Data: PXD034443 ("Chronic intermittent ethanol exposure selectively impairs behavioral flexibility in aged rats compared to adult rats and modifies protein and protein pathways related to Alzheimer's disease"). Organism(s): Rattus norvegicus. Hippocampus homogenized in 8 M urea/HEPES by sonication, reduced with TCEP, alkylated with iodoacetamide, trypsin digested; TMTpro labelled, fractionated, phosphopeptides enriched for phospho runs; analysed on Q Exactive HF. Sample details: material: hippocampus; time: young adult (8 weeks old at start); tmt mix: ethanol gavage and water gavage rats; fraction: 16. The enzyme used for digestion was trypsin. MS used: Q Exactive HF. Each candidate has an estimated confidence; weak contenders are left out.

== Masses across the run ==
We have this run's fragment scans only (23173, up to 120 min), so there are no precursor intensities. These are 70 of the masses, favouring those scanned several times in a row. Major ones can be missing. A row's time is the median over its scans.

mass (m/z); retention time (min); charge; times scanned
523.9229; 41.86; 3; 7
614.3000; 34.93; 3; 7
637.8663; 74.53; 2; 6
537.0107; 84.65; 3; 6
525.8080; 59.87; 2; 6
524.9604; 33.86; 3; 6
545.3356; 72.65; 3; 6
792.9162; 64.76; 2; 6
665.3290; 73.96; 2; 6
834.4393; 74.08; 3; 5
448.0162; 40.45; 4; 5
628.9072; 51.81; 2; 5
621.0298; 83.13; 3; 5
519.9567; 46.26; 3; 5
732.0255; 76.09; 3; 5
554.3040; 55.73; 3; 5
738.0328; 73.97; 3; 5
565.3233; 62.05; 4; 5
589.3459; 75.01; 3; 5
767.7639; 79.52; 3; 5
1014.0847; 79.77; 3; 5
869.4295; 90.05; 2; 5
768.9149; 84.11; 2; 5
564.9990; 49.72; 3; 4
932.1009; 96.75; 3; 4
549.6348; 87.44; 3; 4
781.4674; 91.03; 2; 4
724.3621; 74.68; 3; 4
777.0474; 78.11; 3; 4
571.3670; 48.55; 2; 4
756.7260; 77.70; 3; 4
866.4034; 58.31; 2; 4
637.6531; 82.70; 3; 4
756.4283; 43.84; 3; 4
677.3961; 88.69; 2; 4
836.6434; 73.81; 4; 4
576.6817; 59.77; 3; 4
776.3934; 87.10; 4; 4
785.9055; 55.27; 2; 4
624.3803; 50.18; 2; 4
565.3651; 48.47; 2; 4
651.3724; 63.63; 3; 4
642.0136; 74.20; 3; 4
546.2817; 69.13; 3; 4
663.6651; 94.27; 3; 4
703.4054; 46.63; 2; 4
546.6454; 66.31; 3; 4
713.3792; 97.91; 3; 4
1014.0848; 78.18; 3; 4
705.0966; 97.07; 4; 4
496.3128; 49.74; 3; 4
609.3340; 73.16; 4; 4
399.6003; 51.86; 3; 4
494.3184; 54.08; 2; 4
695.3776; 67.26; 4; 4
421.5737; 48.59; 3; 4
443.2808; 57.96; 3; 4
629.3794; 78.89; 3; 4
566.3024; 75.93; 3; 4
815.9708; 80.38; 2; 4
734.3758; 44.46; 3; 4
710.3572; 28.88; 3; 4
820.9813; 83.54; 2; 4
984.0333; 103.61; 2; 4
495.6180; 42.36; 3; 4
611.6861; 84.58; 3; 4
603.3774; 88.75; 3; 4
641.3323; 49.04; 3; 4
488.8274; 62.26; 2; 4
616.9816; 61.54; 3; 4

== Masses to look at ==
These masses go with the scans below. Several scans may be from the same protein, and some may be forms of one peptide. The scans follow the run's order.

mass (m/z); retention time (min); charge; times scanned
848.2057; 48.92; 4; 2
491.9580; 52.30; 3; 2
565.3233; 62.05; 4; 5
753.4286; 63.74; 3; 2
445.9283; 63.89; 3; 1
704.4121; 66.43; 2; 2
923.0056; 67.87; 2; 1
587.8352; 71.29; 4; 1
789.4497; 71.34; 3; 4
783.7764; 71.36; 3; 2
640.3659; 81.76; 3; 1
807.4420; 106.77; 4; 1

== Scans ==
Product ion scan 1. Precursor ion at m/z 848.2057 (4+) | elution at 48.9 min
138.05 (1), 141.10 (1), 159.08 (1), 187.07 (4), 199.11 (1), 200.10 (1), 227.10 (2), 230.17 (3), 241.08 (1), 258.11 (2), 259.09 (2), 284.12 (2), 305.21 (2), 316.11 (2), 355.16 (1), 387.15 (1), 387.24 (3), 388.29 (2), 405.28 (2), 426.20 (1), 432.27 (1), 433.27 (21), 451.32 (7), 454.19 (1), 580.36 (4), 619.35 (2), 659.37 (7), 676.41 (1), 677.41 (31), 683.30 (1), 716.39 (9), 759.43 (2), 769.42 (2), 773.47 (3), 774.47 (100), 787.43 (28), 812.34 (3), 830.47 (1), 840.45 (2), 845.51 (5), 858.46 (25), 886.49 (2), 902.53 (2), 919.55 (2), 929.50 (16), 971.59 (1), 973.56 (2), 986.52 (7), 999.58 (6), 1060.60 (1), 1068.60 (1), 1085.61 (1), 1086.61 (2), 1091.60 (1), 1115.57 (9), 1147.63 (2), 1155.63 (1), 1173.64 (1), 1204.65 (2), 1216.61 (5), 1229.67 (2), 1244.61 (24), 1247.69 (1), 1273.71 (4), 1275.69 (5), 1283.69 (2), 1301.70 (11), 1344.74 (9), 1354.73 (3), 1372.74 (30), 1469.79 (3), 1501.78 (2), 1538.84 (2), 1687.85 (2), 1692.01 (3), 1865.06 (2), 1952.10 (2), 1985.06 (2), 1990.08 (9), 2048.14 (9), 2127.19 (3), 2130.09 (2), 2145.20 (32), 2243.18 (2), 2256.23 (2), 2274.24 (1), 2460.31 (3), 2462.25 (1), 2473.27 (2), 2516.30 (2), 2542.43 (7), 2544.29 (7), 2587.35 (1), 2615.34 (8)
What each peak is:
451.32 → y1 +K[TMTpro]
580.36 → y2 +E
677.41 → y3 +P
774.47 → y4 +P
845.51 → y5 +A
973.56 → y7 +GA
1060.60 → y8 +S
1147.63 → y9 +S
1865.06 → y13
1952.10 → y14 +S
433.27 → b1 +[TMTpro]-Q
659.37 → b3 +PE
716.39 → b4 +G
787.43 → b5 +A
858.46 → b6 +A
929.50 → b7 +A
986.52 → b8 +G
1115.57 → b9 +E
1244.61 → b10 +E
2130.09 → b16
2243.18 → b17 +L
769.42 → b5-H2O
840.45 → b6-H2O
405.28 → a1
759.43 → a5
830.47 → a6
1216.61 → a10
159.08 → int. EG-CO
187.07 → int. EG
199.11 → int. PE-CO
200.10 → int. GAA
227.10 → int. PE
241.08 → int. EE-H2O
258.11 → int. EGA
259.09 → int. EE
284.12 → int. PEG
316.11 → int. GEE
355.16 → int. PEGA
387.15 → int. AGEE
426.20 → int. PEGAA
454.19 → int. PPSGD
886.49 → int. PPSGDK[TMTpro]
902.53 → int. PSGDK[TMTpro]L
305.21 → cleaved tag
First choice: [TMTpro]-QPEGAAAGEEPPSGDK[TMTpro]LSSGAAPPEK[TMTpro]
Assignment confidence: 99%

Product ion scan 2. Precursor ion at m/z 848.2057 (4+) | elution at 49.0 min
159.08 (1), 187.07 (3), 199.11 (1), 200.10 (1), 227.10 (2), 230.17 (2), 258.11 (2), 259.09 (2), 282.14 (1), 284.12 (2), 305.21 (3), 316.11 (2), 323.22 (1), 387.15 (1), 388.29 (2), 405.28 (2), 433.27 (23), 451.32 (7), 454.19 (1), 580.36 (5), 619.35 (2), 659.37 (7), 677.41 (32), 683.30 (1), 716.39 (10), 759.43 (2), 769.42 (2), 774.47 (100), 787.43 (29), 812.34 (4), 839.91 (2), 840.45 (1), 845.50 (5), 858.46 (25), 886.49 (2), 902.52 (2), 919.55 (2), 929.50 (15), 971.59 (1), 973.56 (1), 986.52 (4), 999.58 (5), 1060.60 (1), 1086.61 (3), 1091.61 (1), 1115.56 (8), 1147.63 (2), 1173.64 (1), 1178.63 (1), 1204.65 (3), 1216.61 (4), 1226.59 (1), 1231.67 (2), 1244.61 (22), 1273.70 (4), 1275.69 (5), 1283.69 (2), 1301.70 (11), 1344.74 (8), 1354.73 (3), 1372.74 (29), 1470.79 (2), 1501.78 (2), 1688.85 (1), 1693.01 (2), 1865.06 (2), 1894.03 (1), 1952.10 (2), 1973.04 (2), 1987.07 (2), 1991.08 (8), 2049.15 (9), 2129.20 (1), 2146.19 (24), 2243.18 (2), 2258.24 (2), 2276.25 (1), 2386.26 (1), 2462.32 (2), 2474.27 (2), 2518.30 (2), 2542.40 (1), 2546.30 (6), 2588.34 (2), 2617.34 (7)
Same precursor as scan 1 and at about the same time. Recurring here: that scan's y3, y4, y5, y7, y8, y9, y13 and y14.
What each peak is:
451.32 → y1 +K[TMTpro]
580.36 → y2 +E
677.41 → y3 +P
774.47 → y4 +P
845.50 → y5 +A
973.56 → y7 +GA
1060.60 → y8 +S
1147.63 → y9 +S
1693.01 → y11 +K[TMTpro]L
1865.06 → y13 +GD
1952.10 → y14 +S
2049.15 → y15 +P
2146.19 → y16 +P
433.27 → b1 +[TMTpro]-Q
659.37 → b3 +PE
716.39 → b4 +G
787.43 → b5 +A
858.46 → b6 +A
929.50 → b7 +A
986.52 → b8 +G
1115.56 → b9 +E
1244.61 → b10 +E
2243.18 → b17
2474.27 → b20 +SSG
2386.26 → y18-H2O
769.42 → b5-H2O
840.45 → b6-H2O
1226.59 → b10-H2O
405.28 → a1
759.43 → a5
1216.61 → a10
159.08 → int. EG-CO
187.07 → int. EG
199.11 → int. PE-CO
200.10 → int. GAA
227.10 → int. PE
258.11 → int. EGA
259.09 → int. EE
282.14 → int. PPS
284.12 → int. PEG
316.11 → int. GEE
387.15 → int. AGEE
454.19 → int. PPSGD
886.49 → int. PPSGDK[TMTpro]
902.52 → int. PSGDK[TMTpro]L
305.21 → cleaved tag
First choice: [TMTpro]-QPEGAAAGEEPPSGDK[TMTpro]LSSGAAPPEK[TMTpro]
Assignment confidence: 99%

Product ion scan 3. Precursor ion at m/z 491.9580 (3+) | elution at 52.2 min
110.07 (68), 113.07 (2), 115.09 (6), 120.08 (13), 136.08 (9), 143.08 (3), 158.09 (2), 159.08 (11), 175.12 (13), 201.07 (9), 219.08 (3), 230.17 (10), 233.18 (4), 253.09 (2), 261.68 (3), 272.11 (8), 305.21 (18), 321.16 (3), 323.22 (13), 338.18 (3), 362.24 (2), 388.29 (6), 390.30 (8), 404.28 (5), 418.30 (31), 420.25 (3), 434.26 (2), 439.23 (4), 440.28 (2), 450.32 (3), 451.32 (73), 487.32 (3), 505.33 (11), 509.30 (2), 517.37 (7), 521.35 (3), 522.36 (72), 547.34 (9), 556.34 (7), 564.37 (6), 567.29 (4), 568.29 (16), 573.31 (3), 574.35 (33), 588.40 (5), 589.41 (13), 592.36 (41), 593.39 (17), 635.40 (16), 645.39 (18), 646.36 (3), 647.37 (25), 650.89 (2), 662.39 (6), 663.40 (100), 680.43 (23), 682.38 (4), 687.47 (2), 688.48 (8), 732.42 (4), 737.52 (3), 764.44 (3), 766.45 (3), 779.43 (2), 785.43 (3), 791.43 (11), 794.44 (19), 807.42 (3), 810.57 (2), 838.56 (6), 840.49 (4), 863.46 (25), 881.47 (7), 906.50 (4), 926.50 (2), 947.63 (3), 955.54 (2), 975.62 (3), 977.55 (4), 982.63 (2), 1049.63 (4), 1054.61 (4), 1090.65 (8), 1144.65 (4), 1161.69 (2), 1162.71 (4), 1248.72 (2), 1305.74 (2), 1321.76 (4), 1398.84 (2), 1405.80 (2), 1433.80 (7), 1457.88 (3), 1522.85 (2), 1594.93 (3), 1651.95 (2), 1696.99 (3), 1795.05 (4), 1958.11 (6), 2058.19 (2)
What each peak is:
451.32 → y1 +K[TMTpro]
522.36 → y2 +A
261.68 → y2 2+
593.39 → y3 +A
680.43 → y4 +S
418.30 → b1 +[TMTpro]-L
505.33 → b2 +S
592.36 → b3 +S
663.40 → b4 +A
794.44 → b5 +M
881.47 → b6 +S
487.32 → b2-H2O
574.35 → b3-H2O
645.39 → b4-H2O
863.46 → b6-H2O
390.30 → a1
564.37 → a3
635.40 → a4
766.45 → a5
115.09 → int. AA-CO
143.08 → int. AA
159.08 → int. SA
201.07 → int. MS-H2O
219.08 → int. MS
305.21 → cleaved tag
First choice: [TMTpro]-LSSAMSAAK[TMTpro]
Assignment confidence: 99%

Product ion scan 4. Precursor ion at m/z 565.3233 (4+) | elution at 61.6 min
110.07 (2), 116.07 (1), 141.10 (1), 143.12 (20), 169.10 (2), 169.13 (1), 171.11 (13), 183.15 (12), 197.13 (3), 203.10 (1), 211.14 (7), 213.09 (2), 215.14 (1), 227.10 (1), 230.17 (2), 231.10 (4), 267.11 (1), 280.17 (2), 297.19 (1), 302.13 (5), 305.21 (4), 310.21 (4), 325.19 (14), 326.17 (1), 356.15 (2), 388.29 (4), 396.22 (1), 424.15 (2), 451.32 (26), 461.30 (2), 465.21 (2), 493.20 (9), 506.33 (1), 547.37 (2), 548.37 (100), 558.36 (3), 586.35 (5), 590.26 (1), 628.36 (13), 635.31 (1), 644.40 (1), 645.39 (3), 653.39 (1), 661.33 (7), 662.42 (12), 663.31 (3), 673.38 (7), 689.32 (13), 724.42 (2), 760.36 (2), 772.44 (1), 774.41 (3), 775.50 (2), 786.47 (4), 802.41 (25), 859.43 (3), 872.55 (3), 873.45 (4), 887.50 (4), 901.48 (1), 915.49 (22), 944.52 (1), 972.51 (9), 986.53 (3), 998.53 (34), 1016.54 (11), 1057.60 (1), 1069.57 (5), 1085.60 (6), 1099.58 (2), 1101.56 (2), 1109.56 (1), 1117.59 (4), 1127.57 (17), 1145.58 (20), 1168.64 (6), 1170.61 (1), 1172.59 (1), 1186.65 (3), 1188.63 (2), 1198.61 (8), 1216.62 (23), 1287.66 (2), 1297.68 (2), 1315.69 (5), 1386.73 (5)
What each peak is:
451.32 → y1 +K[TMTpro]
548.37 → y2 +P
662.42 → y3 +N
775.50 → y4 +L
872.55 → y5 +P
171.11 → b2 +VA
663.31 → b6
760.36 → b7 +P
859.43 → b8 +V
972.51 → b9 +L
1085.60 → b10 +L
1186.65 → b11 +T
1315.69 → b12 +E
1386.73 → b13 +A
644.40 → y3-H2O
645.39 → y3-NH3
1168.64 → b11-H2O
1297.68 → b12-H2O
143.12 → a2
635.31 → a6
944.52 → a9
1057.60 → a10
302.13 → int. TEA
310.21 → int. PVL
325.19 → int. PLN
356.15 → int. PEE
396.22 → int. APLN
493.20 → int. PEEH
590.26 → int. PEEHP
653.39 → int. PVLLTE
689.32 → int. PEEHPV
110.07 → imm H
305.21 → cleaved tag
First choice: VAPEEHPVLLTEAPLNPK[TMTpro]
Assignment confidence: 99%

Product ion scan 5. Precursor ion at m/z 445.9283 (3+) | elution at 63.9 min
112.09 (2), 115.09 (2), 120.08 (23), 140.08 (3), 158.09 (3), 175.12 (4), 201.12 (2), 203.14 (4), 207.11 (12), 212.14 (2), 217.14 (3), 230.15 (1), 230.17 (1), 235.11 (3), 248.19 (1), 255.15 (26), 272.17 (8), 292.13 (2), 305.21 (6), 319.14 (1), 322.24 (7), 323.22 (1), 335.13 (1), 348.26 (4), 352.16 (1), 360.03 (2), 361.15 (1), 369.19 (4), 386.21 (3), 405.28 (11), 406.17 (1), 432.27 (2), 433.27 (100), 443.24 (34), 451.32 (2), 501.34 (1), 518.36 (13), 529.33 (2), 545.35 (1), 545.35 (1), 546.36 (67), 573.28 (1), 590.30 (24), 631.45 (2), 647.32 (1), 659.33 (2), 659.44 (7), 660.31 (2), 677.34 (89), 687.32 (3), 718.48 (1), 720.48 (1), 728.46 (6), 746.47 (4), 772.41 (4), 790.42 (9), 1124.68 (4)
What each peak is:
175.12 → y1 +R
272.17 → y2 +P
386.21 → y3 +N
443.24 → y4 +G
590.30 → y5 +F
677.34 → y6 +S
790.42 → y7 +L
433.27 → b1 +[TMTpro]-Q
546.36 → b2 +L
659.44 → b3 +L
746.47 → b4 +S
158.09 → y1-NH3
255.15 → y2-NH3
369.19 → y3-NH3
573.28 → y5-NH3
659.33 → y6-H2O
660.31 → y6-NH3
772.41 → y7-H2O
529.33 → b2-NH3
728.46 → b4-H2O
405.28 → a1
518.36 → a2
631.45 → a3
718.48 → a4
201.12 → int. LS
207.11 → int. SF-CO
235.11 → int. SF
292.13 → int. SFG
319.14 → int. FGN
406.17 → int. SFGN
112.09 → imm R-NH3
120.08 → imm F
305.21 → cleaved tag
First choice: [TMTpro]-QLLSFGNPR
Assignment confidence: 99%

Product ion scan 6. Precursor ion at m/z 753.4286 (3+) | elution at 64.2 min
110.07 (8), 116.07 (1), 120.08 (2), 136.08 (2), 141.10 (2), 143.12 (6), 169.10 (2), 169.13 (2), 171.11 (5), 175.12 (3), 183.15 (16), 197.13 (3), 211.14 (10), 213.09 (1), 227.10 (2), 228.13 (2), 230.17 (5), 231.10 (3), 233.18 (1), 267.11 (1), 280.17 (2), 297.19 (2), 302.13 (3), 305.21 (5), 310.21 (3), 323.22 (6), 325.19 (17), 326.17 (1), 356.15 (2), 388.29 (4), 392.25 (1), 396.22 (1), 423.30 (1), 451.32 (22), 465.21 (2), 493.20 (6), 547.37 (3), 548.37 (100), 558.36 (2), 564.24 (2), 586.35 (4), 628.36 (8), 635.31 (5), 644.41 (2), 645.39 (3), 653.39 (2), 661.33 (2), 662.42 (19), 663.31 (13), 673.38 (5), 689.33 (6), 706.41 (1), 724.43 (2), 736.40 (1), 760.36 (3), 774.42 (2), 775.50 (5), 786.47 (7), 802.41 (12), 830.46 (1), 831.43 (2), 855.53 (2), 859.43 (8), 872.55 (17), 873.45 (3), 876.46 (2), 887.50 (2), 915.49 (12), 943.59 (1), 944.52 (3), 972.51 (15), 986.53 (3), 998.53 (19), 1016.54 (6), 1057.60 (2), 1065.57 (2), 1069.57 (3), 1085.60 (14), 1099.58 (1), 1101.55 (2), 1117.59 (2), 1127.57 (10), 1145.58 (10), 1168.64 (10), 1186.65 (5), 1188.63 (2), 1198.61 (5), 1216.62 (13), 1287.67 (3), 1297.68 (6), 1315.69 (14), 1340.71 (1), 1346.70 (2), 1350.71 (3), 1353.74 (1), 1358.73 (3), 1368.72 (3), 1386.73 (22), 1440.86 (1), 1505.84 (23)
Same neutral mass as scan 4, at another charge, but 3 min later. Shared peaks include that scan's b11, b12, b13, y1, y2, y3, y4 and y5.
What each peak is:
451.32 → y1 +K[TMTpro]
548.37 → y2 +P
662.42 → y3 +N
775.50 → y4 +L
872.55 → y5 +P
943.59 → y6 +A
171.11 → b2 +VA
663.31 → b6
760.36 → b7 +P
859.43 → b8 +V
972.51 → b9 +L
1085.60 → b10 +L
1186.65 → b11 +T
1315.69 → b12 +E
1386.73 → b13 +A
644.41 → y3-H2O
645.39 → y3-NH3
855.53 → y5-NH3
1168.64 → b11-H2O
1297.68 → b12-H2O
1368.72 → b13-H2O
143.12 → a2
635.31 → a6
831.43 → a8
944.52 → a9
1057.60 → a10
1358.73 → a13
141.10 → int. AP-CO
169.10 → int. AP
169.13 → int. PV-CO
183.15 → int. PL-CO
197.13 → int. PV
211.14 → int. PL
213.09 → int. TE-H2O
227.10 → int. PE
228.13 → int. LN
231.10 → int. TE
267.11 → int. EH
302.13 → int. TEA
310.21 → int. PVL
325.19 → int. PLN
356.15 → int. PEE
396.22 → int. APLN
423.30 → int. PVLL
493.20 → int. PEEH
653.39 → int. PVLLTE
689.33 → int. PEEHPV
110.07 → imm H
305.21 → cleaved tag
First choice: VAPEEHPVLLTEAPLNPK[TMTpro]
Assignment confidence: 99%

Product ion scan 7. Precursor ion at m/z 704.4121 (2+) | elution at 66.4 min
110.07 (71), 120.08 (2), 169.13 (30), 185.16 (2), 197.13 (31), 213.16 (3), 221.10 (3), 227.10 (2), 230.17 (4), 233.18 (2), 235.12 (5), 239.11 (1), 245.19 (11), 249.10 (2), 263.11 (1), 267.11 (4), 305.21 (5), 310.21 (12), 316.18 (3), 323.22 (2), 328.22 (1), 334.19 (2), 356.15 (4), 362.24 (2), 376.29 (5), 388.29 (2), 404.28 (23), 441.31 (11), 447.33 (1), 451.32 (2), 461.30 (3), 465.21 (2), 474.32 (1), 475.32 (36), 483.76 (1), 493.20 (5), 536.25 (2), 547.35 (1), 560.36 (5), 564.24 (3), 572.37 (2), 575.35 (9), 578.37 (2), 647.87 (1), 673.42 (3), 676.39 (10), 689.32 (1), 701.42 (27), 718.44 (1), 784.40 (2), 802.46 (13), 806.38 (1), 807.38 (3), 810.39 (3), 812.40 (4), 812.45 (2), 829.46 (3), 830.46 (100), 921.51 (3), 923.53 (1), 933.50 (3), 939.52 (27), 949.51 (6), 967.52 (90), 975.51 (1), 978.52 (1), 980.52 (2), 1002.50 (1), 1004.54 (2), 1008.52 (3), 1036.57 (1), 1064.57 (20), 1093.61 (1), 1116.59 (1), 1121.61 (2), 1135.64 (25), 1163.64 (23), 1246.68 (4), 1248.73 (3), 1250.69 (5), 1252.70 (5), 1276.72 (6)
What each peak is:
245.19 → y2 +LL
441.31 → y4 +PV
578.37 → y5 +H
933.50 → y8 +PEE
1004.54 → y9 +A
404.28 → b1 +[TMTpro]-V
475.32 → b2 +A
572.37 → b3 +P
701.42 → b4 +E
830.46 → b5 +E
967.52 → b6 +H
1064.57 → b7 +P
1163.64 → b8 +V
1276.72 → b9 +L
812.45 → b5-H2O
949.51 → b6-H2O
376.29 → a1
447.33 → a2
673.42 → a4
802.46 → a5
939.52 → a6
1036.57 → a7
1135.64 → a8
1248.73 → a9
169.13 → int. PV-CO
185.16 → int. VL-CO
197.13 → int. PV
213.16 → int. VL
227.10 → int. PE
235.12 → int. HP
239.11 → int. EH-CO
249.10 → int. EH-H2O
267.11 → int. EH
310.21 → int. PVL
334.19 → int. HPV
356.15 → int. PEE
493.20 → int. PEEH
689.32 → int. PEEHPV
110.07 → imm H
305.21 → cleaved tag
First choice: [TMTpro]-VAPEEHPVLL
Assignment confidence: 99%

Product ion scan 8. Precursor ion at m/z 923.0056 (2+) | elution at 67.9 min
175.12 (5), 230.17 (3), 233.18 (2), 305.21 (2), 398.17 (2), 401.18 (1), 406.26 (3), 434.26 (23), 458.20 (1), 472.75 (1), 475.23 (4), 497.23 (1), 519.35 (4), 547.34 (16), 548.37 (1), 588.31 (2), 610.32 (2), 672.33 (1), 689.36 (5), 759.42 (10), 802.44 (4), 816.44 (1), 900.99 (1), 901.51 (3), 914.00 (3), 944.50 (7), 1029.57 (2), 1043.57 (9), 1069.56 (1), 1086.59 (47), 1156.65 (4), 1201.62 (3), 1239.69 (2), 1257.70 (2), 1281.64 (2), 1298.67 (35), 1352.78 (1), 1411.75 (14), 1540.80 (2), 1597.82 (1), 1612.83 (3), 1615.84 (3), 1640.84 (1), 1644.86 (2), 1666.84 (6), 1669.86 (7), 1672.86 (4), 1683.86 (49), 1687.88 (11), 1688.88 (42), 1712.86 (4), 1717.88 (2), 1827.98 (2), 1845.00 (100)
What each peak is:
175.12 → y1 +R
475.23 → y4 +GNE
588.31 → y5 +I
689.36 → y6 +T
802.44 → y7 +I
901.51 → y8 +V
1029.57 → y9 +Q
1086.59 → y10 +G
1201.62 → y11 +D
1298.67 → y12 +P
1411.75 → y13 +L
434.26 → b1 +[TMTpro]-E
547.34 → b2 +L
759.42 → b4 +PD
816.44 → b5 +G
944.50 → b6 +Q
1043.57 → b7 +V
1156.65 → b8 +I
1257.70 → b9 +T
401.18 → y3-NH3
458.20 → y4-NH3
672.33 → y6-NH3
1069.56 → y10-NH3
1281.64 → y12-NH3
1239.69 → b9-H2O
1352.78 → b10-H2O
406.26 → a1
519.35 → a2
914.00 → precursor-H2O 2+
1845.00 → precursor
398.17 → int. PDGQ
497.23 → int. PDGQV
610.32 → int. PDGQVI
305.21 → cleaved tag
First choice: [TMTpro]-ELPDGQVITIGNER
Assignment confidence: 99%

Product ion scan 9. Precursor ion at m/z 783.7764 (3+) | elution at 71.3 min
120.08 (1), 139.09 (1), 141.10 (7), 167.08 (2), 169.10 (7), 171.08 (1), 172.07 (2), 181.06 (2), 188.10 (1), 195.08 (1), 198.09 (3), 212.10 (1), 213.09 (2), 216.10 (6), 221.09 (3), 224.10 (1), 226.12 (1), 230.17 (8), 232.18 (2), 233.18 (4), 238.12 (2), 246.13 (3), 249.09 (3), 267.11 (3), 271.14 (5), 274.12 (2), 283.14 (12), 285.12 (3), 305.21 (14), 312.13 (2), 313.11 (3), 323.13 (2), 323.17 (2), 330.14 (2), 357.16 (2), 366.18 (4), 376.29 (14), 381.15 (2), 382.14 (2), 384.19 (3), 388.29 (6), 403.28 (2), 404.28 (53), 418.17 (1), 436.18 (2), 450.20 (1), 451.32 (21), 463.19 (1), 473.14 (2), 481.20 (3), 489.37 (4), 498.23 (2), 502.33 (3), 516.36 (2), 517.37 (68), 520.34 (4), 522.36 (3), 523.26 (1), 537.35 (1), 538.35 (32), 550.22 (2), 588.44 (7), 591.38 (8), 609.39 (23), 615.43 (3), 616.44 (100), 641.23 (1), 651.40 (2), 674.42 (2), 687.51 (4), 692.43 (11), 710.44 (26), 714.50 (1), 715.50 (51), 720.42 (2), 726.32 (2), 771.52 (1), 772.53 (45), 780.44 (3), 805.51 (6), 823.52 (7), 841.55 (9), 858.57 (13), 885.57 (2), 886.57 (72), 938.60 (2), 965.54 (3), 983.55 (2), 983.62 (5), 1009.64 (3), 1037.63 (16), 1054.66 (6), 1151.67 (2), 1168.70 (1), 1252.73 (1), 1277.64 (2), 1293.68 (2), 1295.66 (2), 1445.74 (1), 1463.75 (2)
What each peak is:
451.32 → y1 +K[TMTpro]
538.35 → y2 +S
609.39 → y3 +A
710.44 → y4 +T
823.52 → y5 +L
983.55 → y6 +C[Carbamidomethyl]
1295.66 → y9 +N[Ammonia-loss]TN
1463.75 → y11 +PA
404.28 → b1 +[TMTpro]-V
517.37 → b2 +I
616.44 → b3 +V
715.50 → b4 +V
772.53 → b5 +G
886.57 → b6 +N
983.62 → b7 +P
1054.66 → b8 +A
1151.67 → b9 +N[Ammonia-loss]
1252.73 → b10 +T
520.34 → y2-H2O
591.38 → y3-H2O
692.43 → y4-H2O
805.51 → y5-H2O
965.54 → y6-H2O
1277.64 → y9-H2O
1445.74 → y11-H2O
1037.63 → b8-NH3
376.29 → a1
489.37 → a2
588.44 → a3
687.51 → a4
858.57 → a6
141.10 → int. PA-CO
169.10 → int. PA
172.07 → int. GN
188.10 → int. TN-CO
198.09 → int. TN-H2O
212.10 → int. NP
216.10 → int. TN
246.13 → int. C[Carbamidomethyl]L-CO
271.14 → int. VGN
274.12 → int. C[Carbamidomethyl]L
283.14 → int. NPA
313.11 → int. N[Ammonia-loss]TN
473.14 → int. N[Ammonia-loss]TNC[Carbamidomethyl]
481.20 → int. PAN[Ammonia-loss]TN
641.23 → int. PAN[Ammonia-loss]TNC[Carbamidomethyl]
305.21 → cleaved tag
First choice: [TMTpro]-VIVVGNPAN[Ammonia-loss]TNC[Carbamidomethyl]LTASK[TMTpro]
Assignment confidence: 40%
Next best: [TMTpro]-VIVVGNPANTN[Ammonia-loss]C[Carbamidomethyl]LTASK[TMTpro], probability 35%

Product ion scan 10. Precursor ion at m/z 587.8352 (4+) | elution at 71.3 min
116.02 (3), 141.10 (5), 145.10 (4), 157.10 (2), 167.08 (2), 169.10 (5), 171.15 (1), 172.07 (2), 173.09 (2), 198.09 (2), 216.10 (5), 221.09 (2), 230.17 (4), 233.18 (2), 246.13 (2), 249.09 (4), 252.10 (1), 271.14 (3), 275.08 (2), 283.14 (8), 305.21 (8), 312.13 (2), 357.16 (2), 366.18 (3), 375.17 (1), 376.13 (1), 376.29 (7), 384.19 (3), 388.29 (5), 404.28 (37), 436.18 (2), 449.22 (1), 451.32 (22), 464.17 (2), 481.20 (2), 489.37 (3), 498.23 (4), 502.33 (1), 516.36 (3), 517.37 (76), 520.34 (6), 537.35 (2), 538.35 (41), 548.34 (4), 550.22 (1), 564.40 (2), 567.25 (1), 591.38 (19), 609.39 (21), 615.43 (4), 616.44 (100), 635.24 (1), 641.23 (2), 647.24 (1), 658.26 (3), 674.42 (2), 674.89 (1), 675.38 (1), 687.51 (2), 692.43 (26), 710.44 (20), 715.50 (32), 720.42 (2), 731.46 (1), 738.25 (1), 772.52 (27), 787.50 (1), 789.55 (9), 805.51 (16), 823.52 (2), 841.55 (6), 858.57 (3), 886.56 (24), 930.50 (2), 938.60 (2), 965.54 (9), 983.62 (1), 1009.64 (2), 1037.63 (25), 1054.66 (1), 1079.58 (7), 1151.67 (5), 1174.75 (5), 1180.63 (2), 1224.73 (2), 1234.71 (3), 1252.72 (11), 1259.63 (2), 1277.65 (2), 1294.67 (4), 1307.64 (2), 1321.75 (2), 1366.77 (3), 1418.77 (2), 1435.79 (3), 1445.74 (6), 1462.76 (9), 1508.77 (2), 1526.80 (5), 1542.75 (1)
What each peak is: none made
First choice: no confident match

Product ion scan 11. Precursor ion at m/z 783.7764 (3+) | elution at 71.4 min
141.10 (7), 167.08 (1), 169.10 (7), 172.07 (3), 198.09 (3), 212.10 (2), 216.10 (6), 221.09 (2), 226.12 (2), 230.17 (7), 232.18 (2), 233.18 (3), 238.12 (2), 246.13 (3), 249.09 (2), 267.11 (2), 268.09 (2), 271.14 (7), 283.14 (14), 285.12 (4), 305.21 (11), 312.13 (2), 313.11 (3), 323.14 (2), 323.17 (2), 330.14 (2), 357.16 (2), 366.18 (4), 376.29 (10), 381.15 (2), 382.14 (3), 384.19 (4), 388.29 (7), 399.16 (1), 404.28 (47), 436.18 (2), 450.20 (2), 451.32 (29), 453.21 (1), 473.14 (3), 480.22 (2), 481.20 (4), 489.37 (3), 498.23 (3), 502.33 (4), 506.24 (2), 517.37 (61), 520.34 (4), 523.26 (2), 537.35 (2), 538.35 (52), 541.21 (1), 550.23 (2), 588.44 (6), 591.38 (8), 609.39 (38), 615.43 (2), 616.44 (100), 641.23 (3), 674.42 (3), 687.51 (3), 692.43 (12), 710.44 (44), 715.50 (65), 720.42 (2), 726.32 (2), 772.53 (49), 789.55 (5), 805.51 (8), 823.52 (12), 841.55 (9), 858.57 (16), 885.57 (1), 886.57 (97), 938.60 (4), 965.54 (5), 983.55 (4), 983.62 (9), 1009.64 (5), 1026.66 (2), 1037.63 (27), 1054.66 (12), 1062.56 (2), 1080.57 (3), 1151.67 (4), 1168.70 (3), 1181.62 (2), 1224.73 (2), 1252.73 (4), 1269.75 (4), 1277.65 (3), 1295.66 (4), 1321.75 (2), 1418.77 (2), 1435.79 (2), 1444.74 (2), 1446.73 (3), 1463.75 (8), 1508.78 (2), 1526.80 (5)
What each peak is:
451.32 → y1 +K[TMTpro]
538.35 → y2 +S
609.39 → y3 +A
710.44 → y4 +T
823.52 → y5 +L
983.55 → y6 +C[Carbamidomethyl]
1080.57 → y7 +N[Ammonia-loss]
1181.62 → y8 +T
1295.66 → y9 +N
1463.75 → y11 +PA
404.28 → b1 +[TMTpro]-V
517.37 → b2 +I
616.44 → b3 +V
715.50 → b4 +V
772.53 → b5 +G
886.57 → b6 +N
983.62 → b7 +P
1054.66 → b8 +A
1168.70 → b9 +N
1269.75 → b10 +T
1526.80 → b12 +N[Ammonia-loss]C[Carbamidomethyl]
520.34 → y2-H2O
591.38 → y3-H2O
692.43 → y4-H2O
805.51 → y5-H2O
965.54 → y6-H2O
1062.56 → y7-H2O
1277.65 → y9-H2O
1446.73 → y11-NH3
1037.63 → b8-NH3
1151.67 → b9-NH3
1252.73 → b10-NH3
1508.78 → b12-H2O
376.29 → a1
489.37 → a2
588.44 → a3
687.51 → a4
858.57 → a6
1026.66 → a8
141.10 → int. PA-CO
169.10 → int. PA
172.07 → int. GN
198.09 → int. NT-H2O
212.10 → int. NP
216.10 → int. NT
271.14 → int. VGN
283.14 → int. NPA
313.11 → int. NTN[Ammonia-loss]
384.19 → int. PANT
473.14 → int. NTN[Ammonia-loss]C[Carbamidomethyl]
481.20 → int. PANTN[Ammonia-loss]
641.23 → int. PANTN[Ammonia-loss]C[Carbamidomethyl]
305.21 → cleaved tag
First choice: [TMTpro]-VIVVGNPANTN[Ammonia-loss]C[Carbamidomethyl]LTASK[TMTpro]
Assignment confidence: 85%

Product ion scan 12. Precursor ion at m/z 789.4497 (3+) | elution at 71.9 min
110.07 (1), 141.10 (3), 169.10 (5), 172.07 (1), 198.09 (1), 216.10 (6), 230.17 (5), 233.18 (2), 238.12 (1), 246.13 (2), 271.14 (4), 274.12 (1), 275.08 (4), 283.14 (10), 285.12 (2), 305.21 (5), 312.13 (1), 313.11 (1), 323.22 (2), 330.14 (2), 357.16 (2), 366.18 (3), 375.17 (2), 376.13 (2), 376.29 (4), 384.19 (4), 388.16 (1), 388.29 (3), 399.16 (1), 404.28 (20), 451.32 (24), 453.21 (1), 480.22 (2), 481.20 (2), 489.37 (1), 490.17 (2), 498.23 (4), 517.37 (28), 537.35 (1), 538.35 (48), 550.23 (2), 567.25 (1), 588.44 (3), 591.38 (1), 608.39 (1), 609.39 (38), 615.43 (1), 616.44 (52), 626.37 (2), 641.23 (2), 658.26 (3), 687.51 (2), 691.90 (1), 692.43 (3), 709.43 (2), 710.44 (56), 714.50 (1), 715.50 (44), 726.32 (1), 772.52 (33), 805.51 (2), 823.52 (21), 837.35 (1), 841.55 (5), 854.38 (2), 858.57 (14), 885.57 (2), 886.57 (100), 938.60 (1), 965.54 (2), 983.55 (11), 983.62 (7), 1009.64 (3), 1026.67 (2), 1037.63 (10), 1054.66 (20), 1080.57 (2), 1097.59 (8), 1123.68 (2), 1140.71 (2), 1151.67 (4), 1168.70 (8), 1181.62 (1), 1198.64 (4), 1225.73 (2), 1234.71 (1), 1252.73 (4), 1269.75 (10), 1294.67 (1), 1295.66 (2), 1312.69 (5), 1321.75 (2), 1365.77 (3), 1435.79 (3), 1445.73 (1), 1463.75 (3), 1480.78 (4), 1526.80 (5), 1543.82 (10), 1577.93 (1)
Compared with scan 11, the neutral mass is about 17.02 Da heavier. The peaks in common include scan 11's b9, b10, y1, y2, y3, y4, y5 and y6. Shifted by that mass: that scan's b12 to 1543.82, y7 to 1097.59, y8 to 1198.64, y9 to 1312.69, y11 to 1480.78.
What each peak is:
451.32 → y1 +K[TMTpro]
538.35 → y2 +S
609.39 → y3 +A
710.44 → y4 +T
823.52 → y5 +L
983.55 → y6 +C[Carbamidomethyl]
1097.59 → y7 +N
1198.64 → y8 +T
1312.69 → y9 +N
1480.78 → y11 +PA
404.28 → b1 +[TMTpro]-V
517.37 → b2 +I
616.44 → b3 +V
715.50 → b4 +V
772.52 → b5 +G
886.57 → b6 +N
983.62 → b7 +P
1054.66 → b8 +A
1168.70 → b9 +N
1269.75 → b10 +T
1543.82 → b12 +NC[Carbamidomethyl]
591.38 → y3-H2O
692.43 → y4-H2O
805.51 → y5-H2O
965.54 → y6-H2O
1080.57 → y7-NH3
1181.62 → y8-NH3
1294.67 → y9-H2O
1295.66 → y9-NH3
1463.75 → y11-NH3
1037.63 → b8-NH3
1151.67 → b9-NH3
1252.73 → b10-NH3
1365.77 → b11-H2O
1526.80 → b12-NH3
376.29 → a1
489.37 → a2
588.44 → a3
687.51 → a4
858.57 → a6
1026.67 → a8
1140.71 → a9
141.10 → int. PA-CO
169.10 → int. PA
172.07 → int. GN
198.09 → int. NT-H2O
216.10 → int. NT
246.13 → int. C[Carbamidomethyl]L-CO
271.14 → int. VGN
274.12 → int. C[Carbamidomethyl]L
275.08 → int. NC[Carbamidomethyl]
283.14 → int. NPA
312.13 → int. NTN-H2O
330.14 → int. NTN
357.16 → int. C[Carbamidomethyl]LT-H2O
375.17 → int. C[Carbamidomethyl]LT
376.13 → int. TNC[Carbamidomethyl]
384.19 → int. PANT
388.16 → int. NC[Carbamidomethyl]L
490.17 → int. NTNC[Carbamidomethyl]
498.23 → int. PANTN
658.26 → int. PANTNC[Carbamidomethyl]
305.21 → cleaved tag
First choice: [TMTpro]-VIVVGNPANTNC[Carbamidomethyl]LTASK[TMTpro]
Assignment confidence: 99%

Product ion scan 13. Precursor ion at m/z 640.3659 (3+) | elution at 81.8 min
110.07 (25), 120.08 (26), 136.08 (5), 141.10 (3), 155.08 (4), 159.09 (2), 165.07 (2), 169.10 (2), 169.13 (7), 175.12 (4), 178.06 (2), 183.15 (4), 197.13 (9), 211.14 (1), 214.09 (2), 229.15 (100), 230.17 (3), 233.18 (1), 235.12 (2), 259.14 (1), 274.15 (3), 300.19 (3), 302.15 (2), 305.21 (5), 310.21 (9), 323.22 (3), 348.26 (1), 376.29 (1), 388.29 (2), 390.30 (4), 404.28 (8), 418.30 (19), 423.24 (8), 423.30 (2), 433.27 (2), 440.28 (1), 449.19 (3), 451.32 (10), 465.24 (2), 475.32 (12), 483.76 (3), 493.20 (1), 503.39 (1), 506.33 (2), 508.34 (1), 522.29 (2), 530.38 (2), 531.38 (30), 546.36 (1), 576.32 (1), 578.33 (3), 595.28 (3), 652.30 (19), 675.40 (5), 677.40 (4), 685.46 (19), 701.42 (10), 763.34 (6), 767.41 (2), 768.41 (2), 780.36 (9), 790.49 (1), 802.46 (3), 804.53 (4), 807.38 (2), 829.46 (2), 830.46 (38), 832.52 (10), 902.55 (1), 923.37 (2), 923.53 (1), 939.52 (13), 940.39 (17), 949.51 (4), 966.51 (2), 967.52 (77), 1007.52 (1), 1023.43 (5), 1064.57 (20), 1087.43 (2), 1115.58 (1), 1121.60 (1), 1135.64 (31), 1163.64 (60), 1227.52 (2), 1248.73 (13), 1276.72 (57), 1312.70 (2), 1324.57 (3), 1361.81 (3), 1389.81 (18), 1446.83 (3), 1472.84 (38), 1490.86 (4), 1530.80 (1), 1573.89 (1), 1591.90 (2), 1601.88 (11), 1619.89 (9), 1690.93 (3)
Compared with scan 7, this peptide measures about 511.27 Da heavier. Shared peaks include that scan's b1, b2, b4, b5, b6, b7, b8 and b9.
What each peak is:
229.15 → y2 +PL
300.19 → y3 +A
404.28 → b1 +[TMTpro]-V
475.32 → b2 +A
701.42 → b4 +PE
830.46 → b5 +E
967.52 → b6 +H
1064.57 → b7 +P
1163.64 → b8 +V
1276.72 → b9 +L
1389.81 → b10 +L
1490.86 → b11 +T
1619.89 → b12 +E
1690.93 → b13 +A
211.14 → y2-H2O
949.51 → b6-H2O
1472.84 → b11-H2O
1601.88 → b12-H2O
376.29 → a1
802.46 → a5
939.52 → a6
1135.64 → a8
1248.73 → a9
1361.81 → a10
1591.90 → a12
141.10 → int. AP-CO
169.10 → int. AP
169.13 → int. PV-CO
197.13 → int. PV
235.12 → int. HP
310.21 → int. PVL
423.30 → int. PVLL
493.20 → int. PEEH
110.07 → imm H
305.21 → cleaved tag
First choice: [TMTpro]-VAPEEHPVLLTEAPL
Assignment confidence: 99%

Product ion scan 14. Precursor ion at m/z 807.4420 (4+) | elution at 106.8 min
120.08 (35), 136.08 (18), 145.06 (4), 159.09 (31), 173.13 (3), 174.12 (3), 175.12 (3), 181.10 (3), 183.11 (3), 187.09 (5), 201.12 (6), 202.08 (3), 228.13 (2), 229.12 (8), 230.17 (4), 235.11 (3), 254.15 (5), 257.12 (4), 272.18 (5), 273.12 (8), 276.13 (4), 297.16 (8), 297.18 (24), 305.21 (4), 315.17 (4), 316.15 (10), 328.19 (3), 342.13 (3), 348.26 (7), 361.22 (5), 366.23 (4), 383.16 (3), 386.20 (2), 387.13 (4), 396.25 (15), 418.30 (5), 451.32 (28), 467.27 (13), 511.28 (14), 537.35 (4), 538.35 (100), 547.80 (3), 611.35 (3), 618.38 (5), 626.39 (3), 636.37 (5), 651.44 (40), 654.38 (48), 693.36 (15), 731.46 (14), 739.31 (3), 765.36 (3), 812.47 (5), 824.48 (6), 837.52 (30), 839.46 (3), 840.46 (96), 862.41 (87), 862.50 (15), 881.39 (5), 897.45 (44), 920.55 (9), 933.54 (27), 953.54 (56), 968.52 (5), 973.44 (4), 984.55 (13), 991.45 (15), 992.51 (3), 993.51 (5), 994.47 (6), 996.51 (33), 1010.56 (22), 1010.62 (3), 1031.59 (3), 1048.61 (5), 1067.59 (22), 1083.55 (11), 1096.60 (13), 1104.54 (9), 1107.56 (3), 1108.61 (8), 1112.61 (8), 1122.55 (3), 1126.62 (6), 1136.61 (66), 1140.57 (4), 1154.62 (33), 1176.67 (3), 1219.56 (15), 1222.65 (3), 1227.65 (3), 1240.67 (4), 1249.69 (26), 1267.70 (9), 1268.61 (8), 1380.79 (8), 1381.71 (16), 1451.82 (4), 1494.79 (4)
What each peak is:
451.32 → y1 +K[TMTpro]
538.35 → y2 +S
651.44 → y3 +I
837.52 → y4 +W
984.55 → y5 +M[Oxidation]
1112.61 → y6 +Q
1240.67 → y7 +Q
654.38 → b3 +[TMTpro]-YSV
840.46 → b4 +W
953.54 → b5 +I
1010.56 → b6 +G
1067.59 → b7 +G
1154.62 → b8 +S
1267.70 → b9 +I
1380.79 → b10 +L
1451.82 → b11 +A
920.55 → y5-CH4SO
1048.61 → y6-CH4SO
547.80 → y6-H2O 2+
1176.67 → y7-CH4SO
1222.65 → y7-H2O
636.37 → b3-H2O
1136.61 → b8-H2O
1249.69 → b9-H2O
626.39 → a3
812.47 → a4
1126.62 → a8
145.06 → int. GS
173.13 → int. SI-CO
183.11 → int. SI-H2O
201.12 → int. SI
202.08 → int. GGS
228.13 → int. IGG
257.12 → int. QQ
276.13 → int. FQ
315.17 → int. IGGS
120.08 → imm F
136.08 → imm Y
159.09 → imm W
305.21 → cleaved tag
First choice: [TMTpro]-YSVWIGGSILASLSTFQQM[Oxidation]WISK[TMTpro]
Assignment confidence: 99%

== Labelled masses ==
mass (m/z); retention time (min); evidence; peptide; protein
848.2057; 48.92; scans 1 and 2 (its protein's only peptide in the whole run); [TMTpro]-QPEGAAAGEEPPSGDK[TMTpro]LSSGAAPPEK[TMTpro]; Syap1 (rests on one peptide)
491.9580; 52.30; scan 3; [TMTpro]-LSSAMSAAK[TMTpro]; Mdh1
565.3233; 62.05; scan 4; VAPEEHPVLLTEAPLNPK[TMTpro]; Actg1 (or a close relative)
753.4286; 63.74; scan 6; VAPEEHPVLLTEAPLNPK[TMTpro]; Actg1 (or a close relative)
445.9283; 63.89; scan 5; [TMTpro]-QLLSFGNPR; Fyn
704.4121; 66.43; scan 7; [TMTpro]-VAPEEHPVLL; Actg1 (or a close relative)
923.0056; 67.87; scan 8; [TMTpro]-ELPDGQVITIGNER; Actg1 (or a close relative)
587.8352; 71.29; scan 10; unassigned; -
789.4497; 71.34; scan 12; [TMTpro]-VIVVGNPANTNC[Carbamidomethyl]LTASK[TMTpro]; Mdh1
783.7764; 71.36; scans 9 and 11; [TMTpro]-VIVVGNPANTN[Ammonia-loss]C[Carbamidomethyl]LTASK[TMTpro]; Mdh1
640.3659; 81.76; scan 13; [TMTpro]-VAPEEHPVLLTEAPL; Actg1 (or a close relative)
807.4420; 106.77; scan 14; [TMTpro]-YSVWIGGSILASLSTFQQM[Oxidation]WISK[TMTpro]; Actg1 (or a close relative)

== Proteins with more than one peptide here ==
- Scans 3, 11 and 12: 2 peptides of Malate dehydrogenase, cytoplasmic (Mdh1, O88989). These scans cover residues 126-142 and 240-248 of its 334 residues. Scan 9 may belong here too.
- Scans 4, 6, 7, 8, 13 and 14: 5 peptides of Actin, cytoplasmic 2 (Actg1, P63259). These scans cover residues 96-113, 241-254 and 337-359 of its 375 residues. Each could also come from a close relative.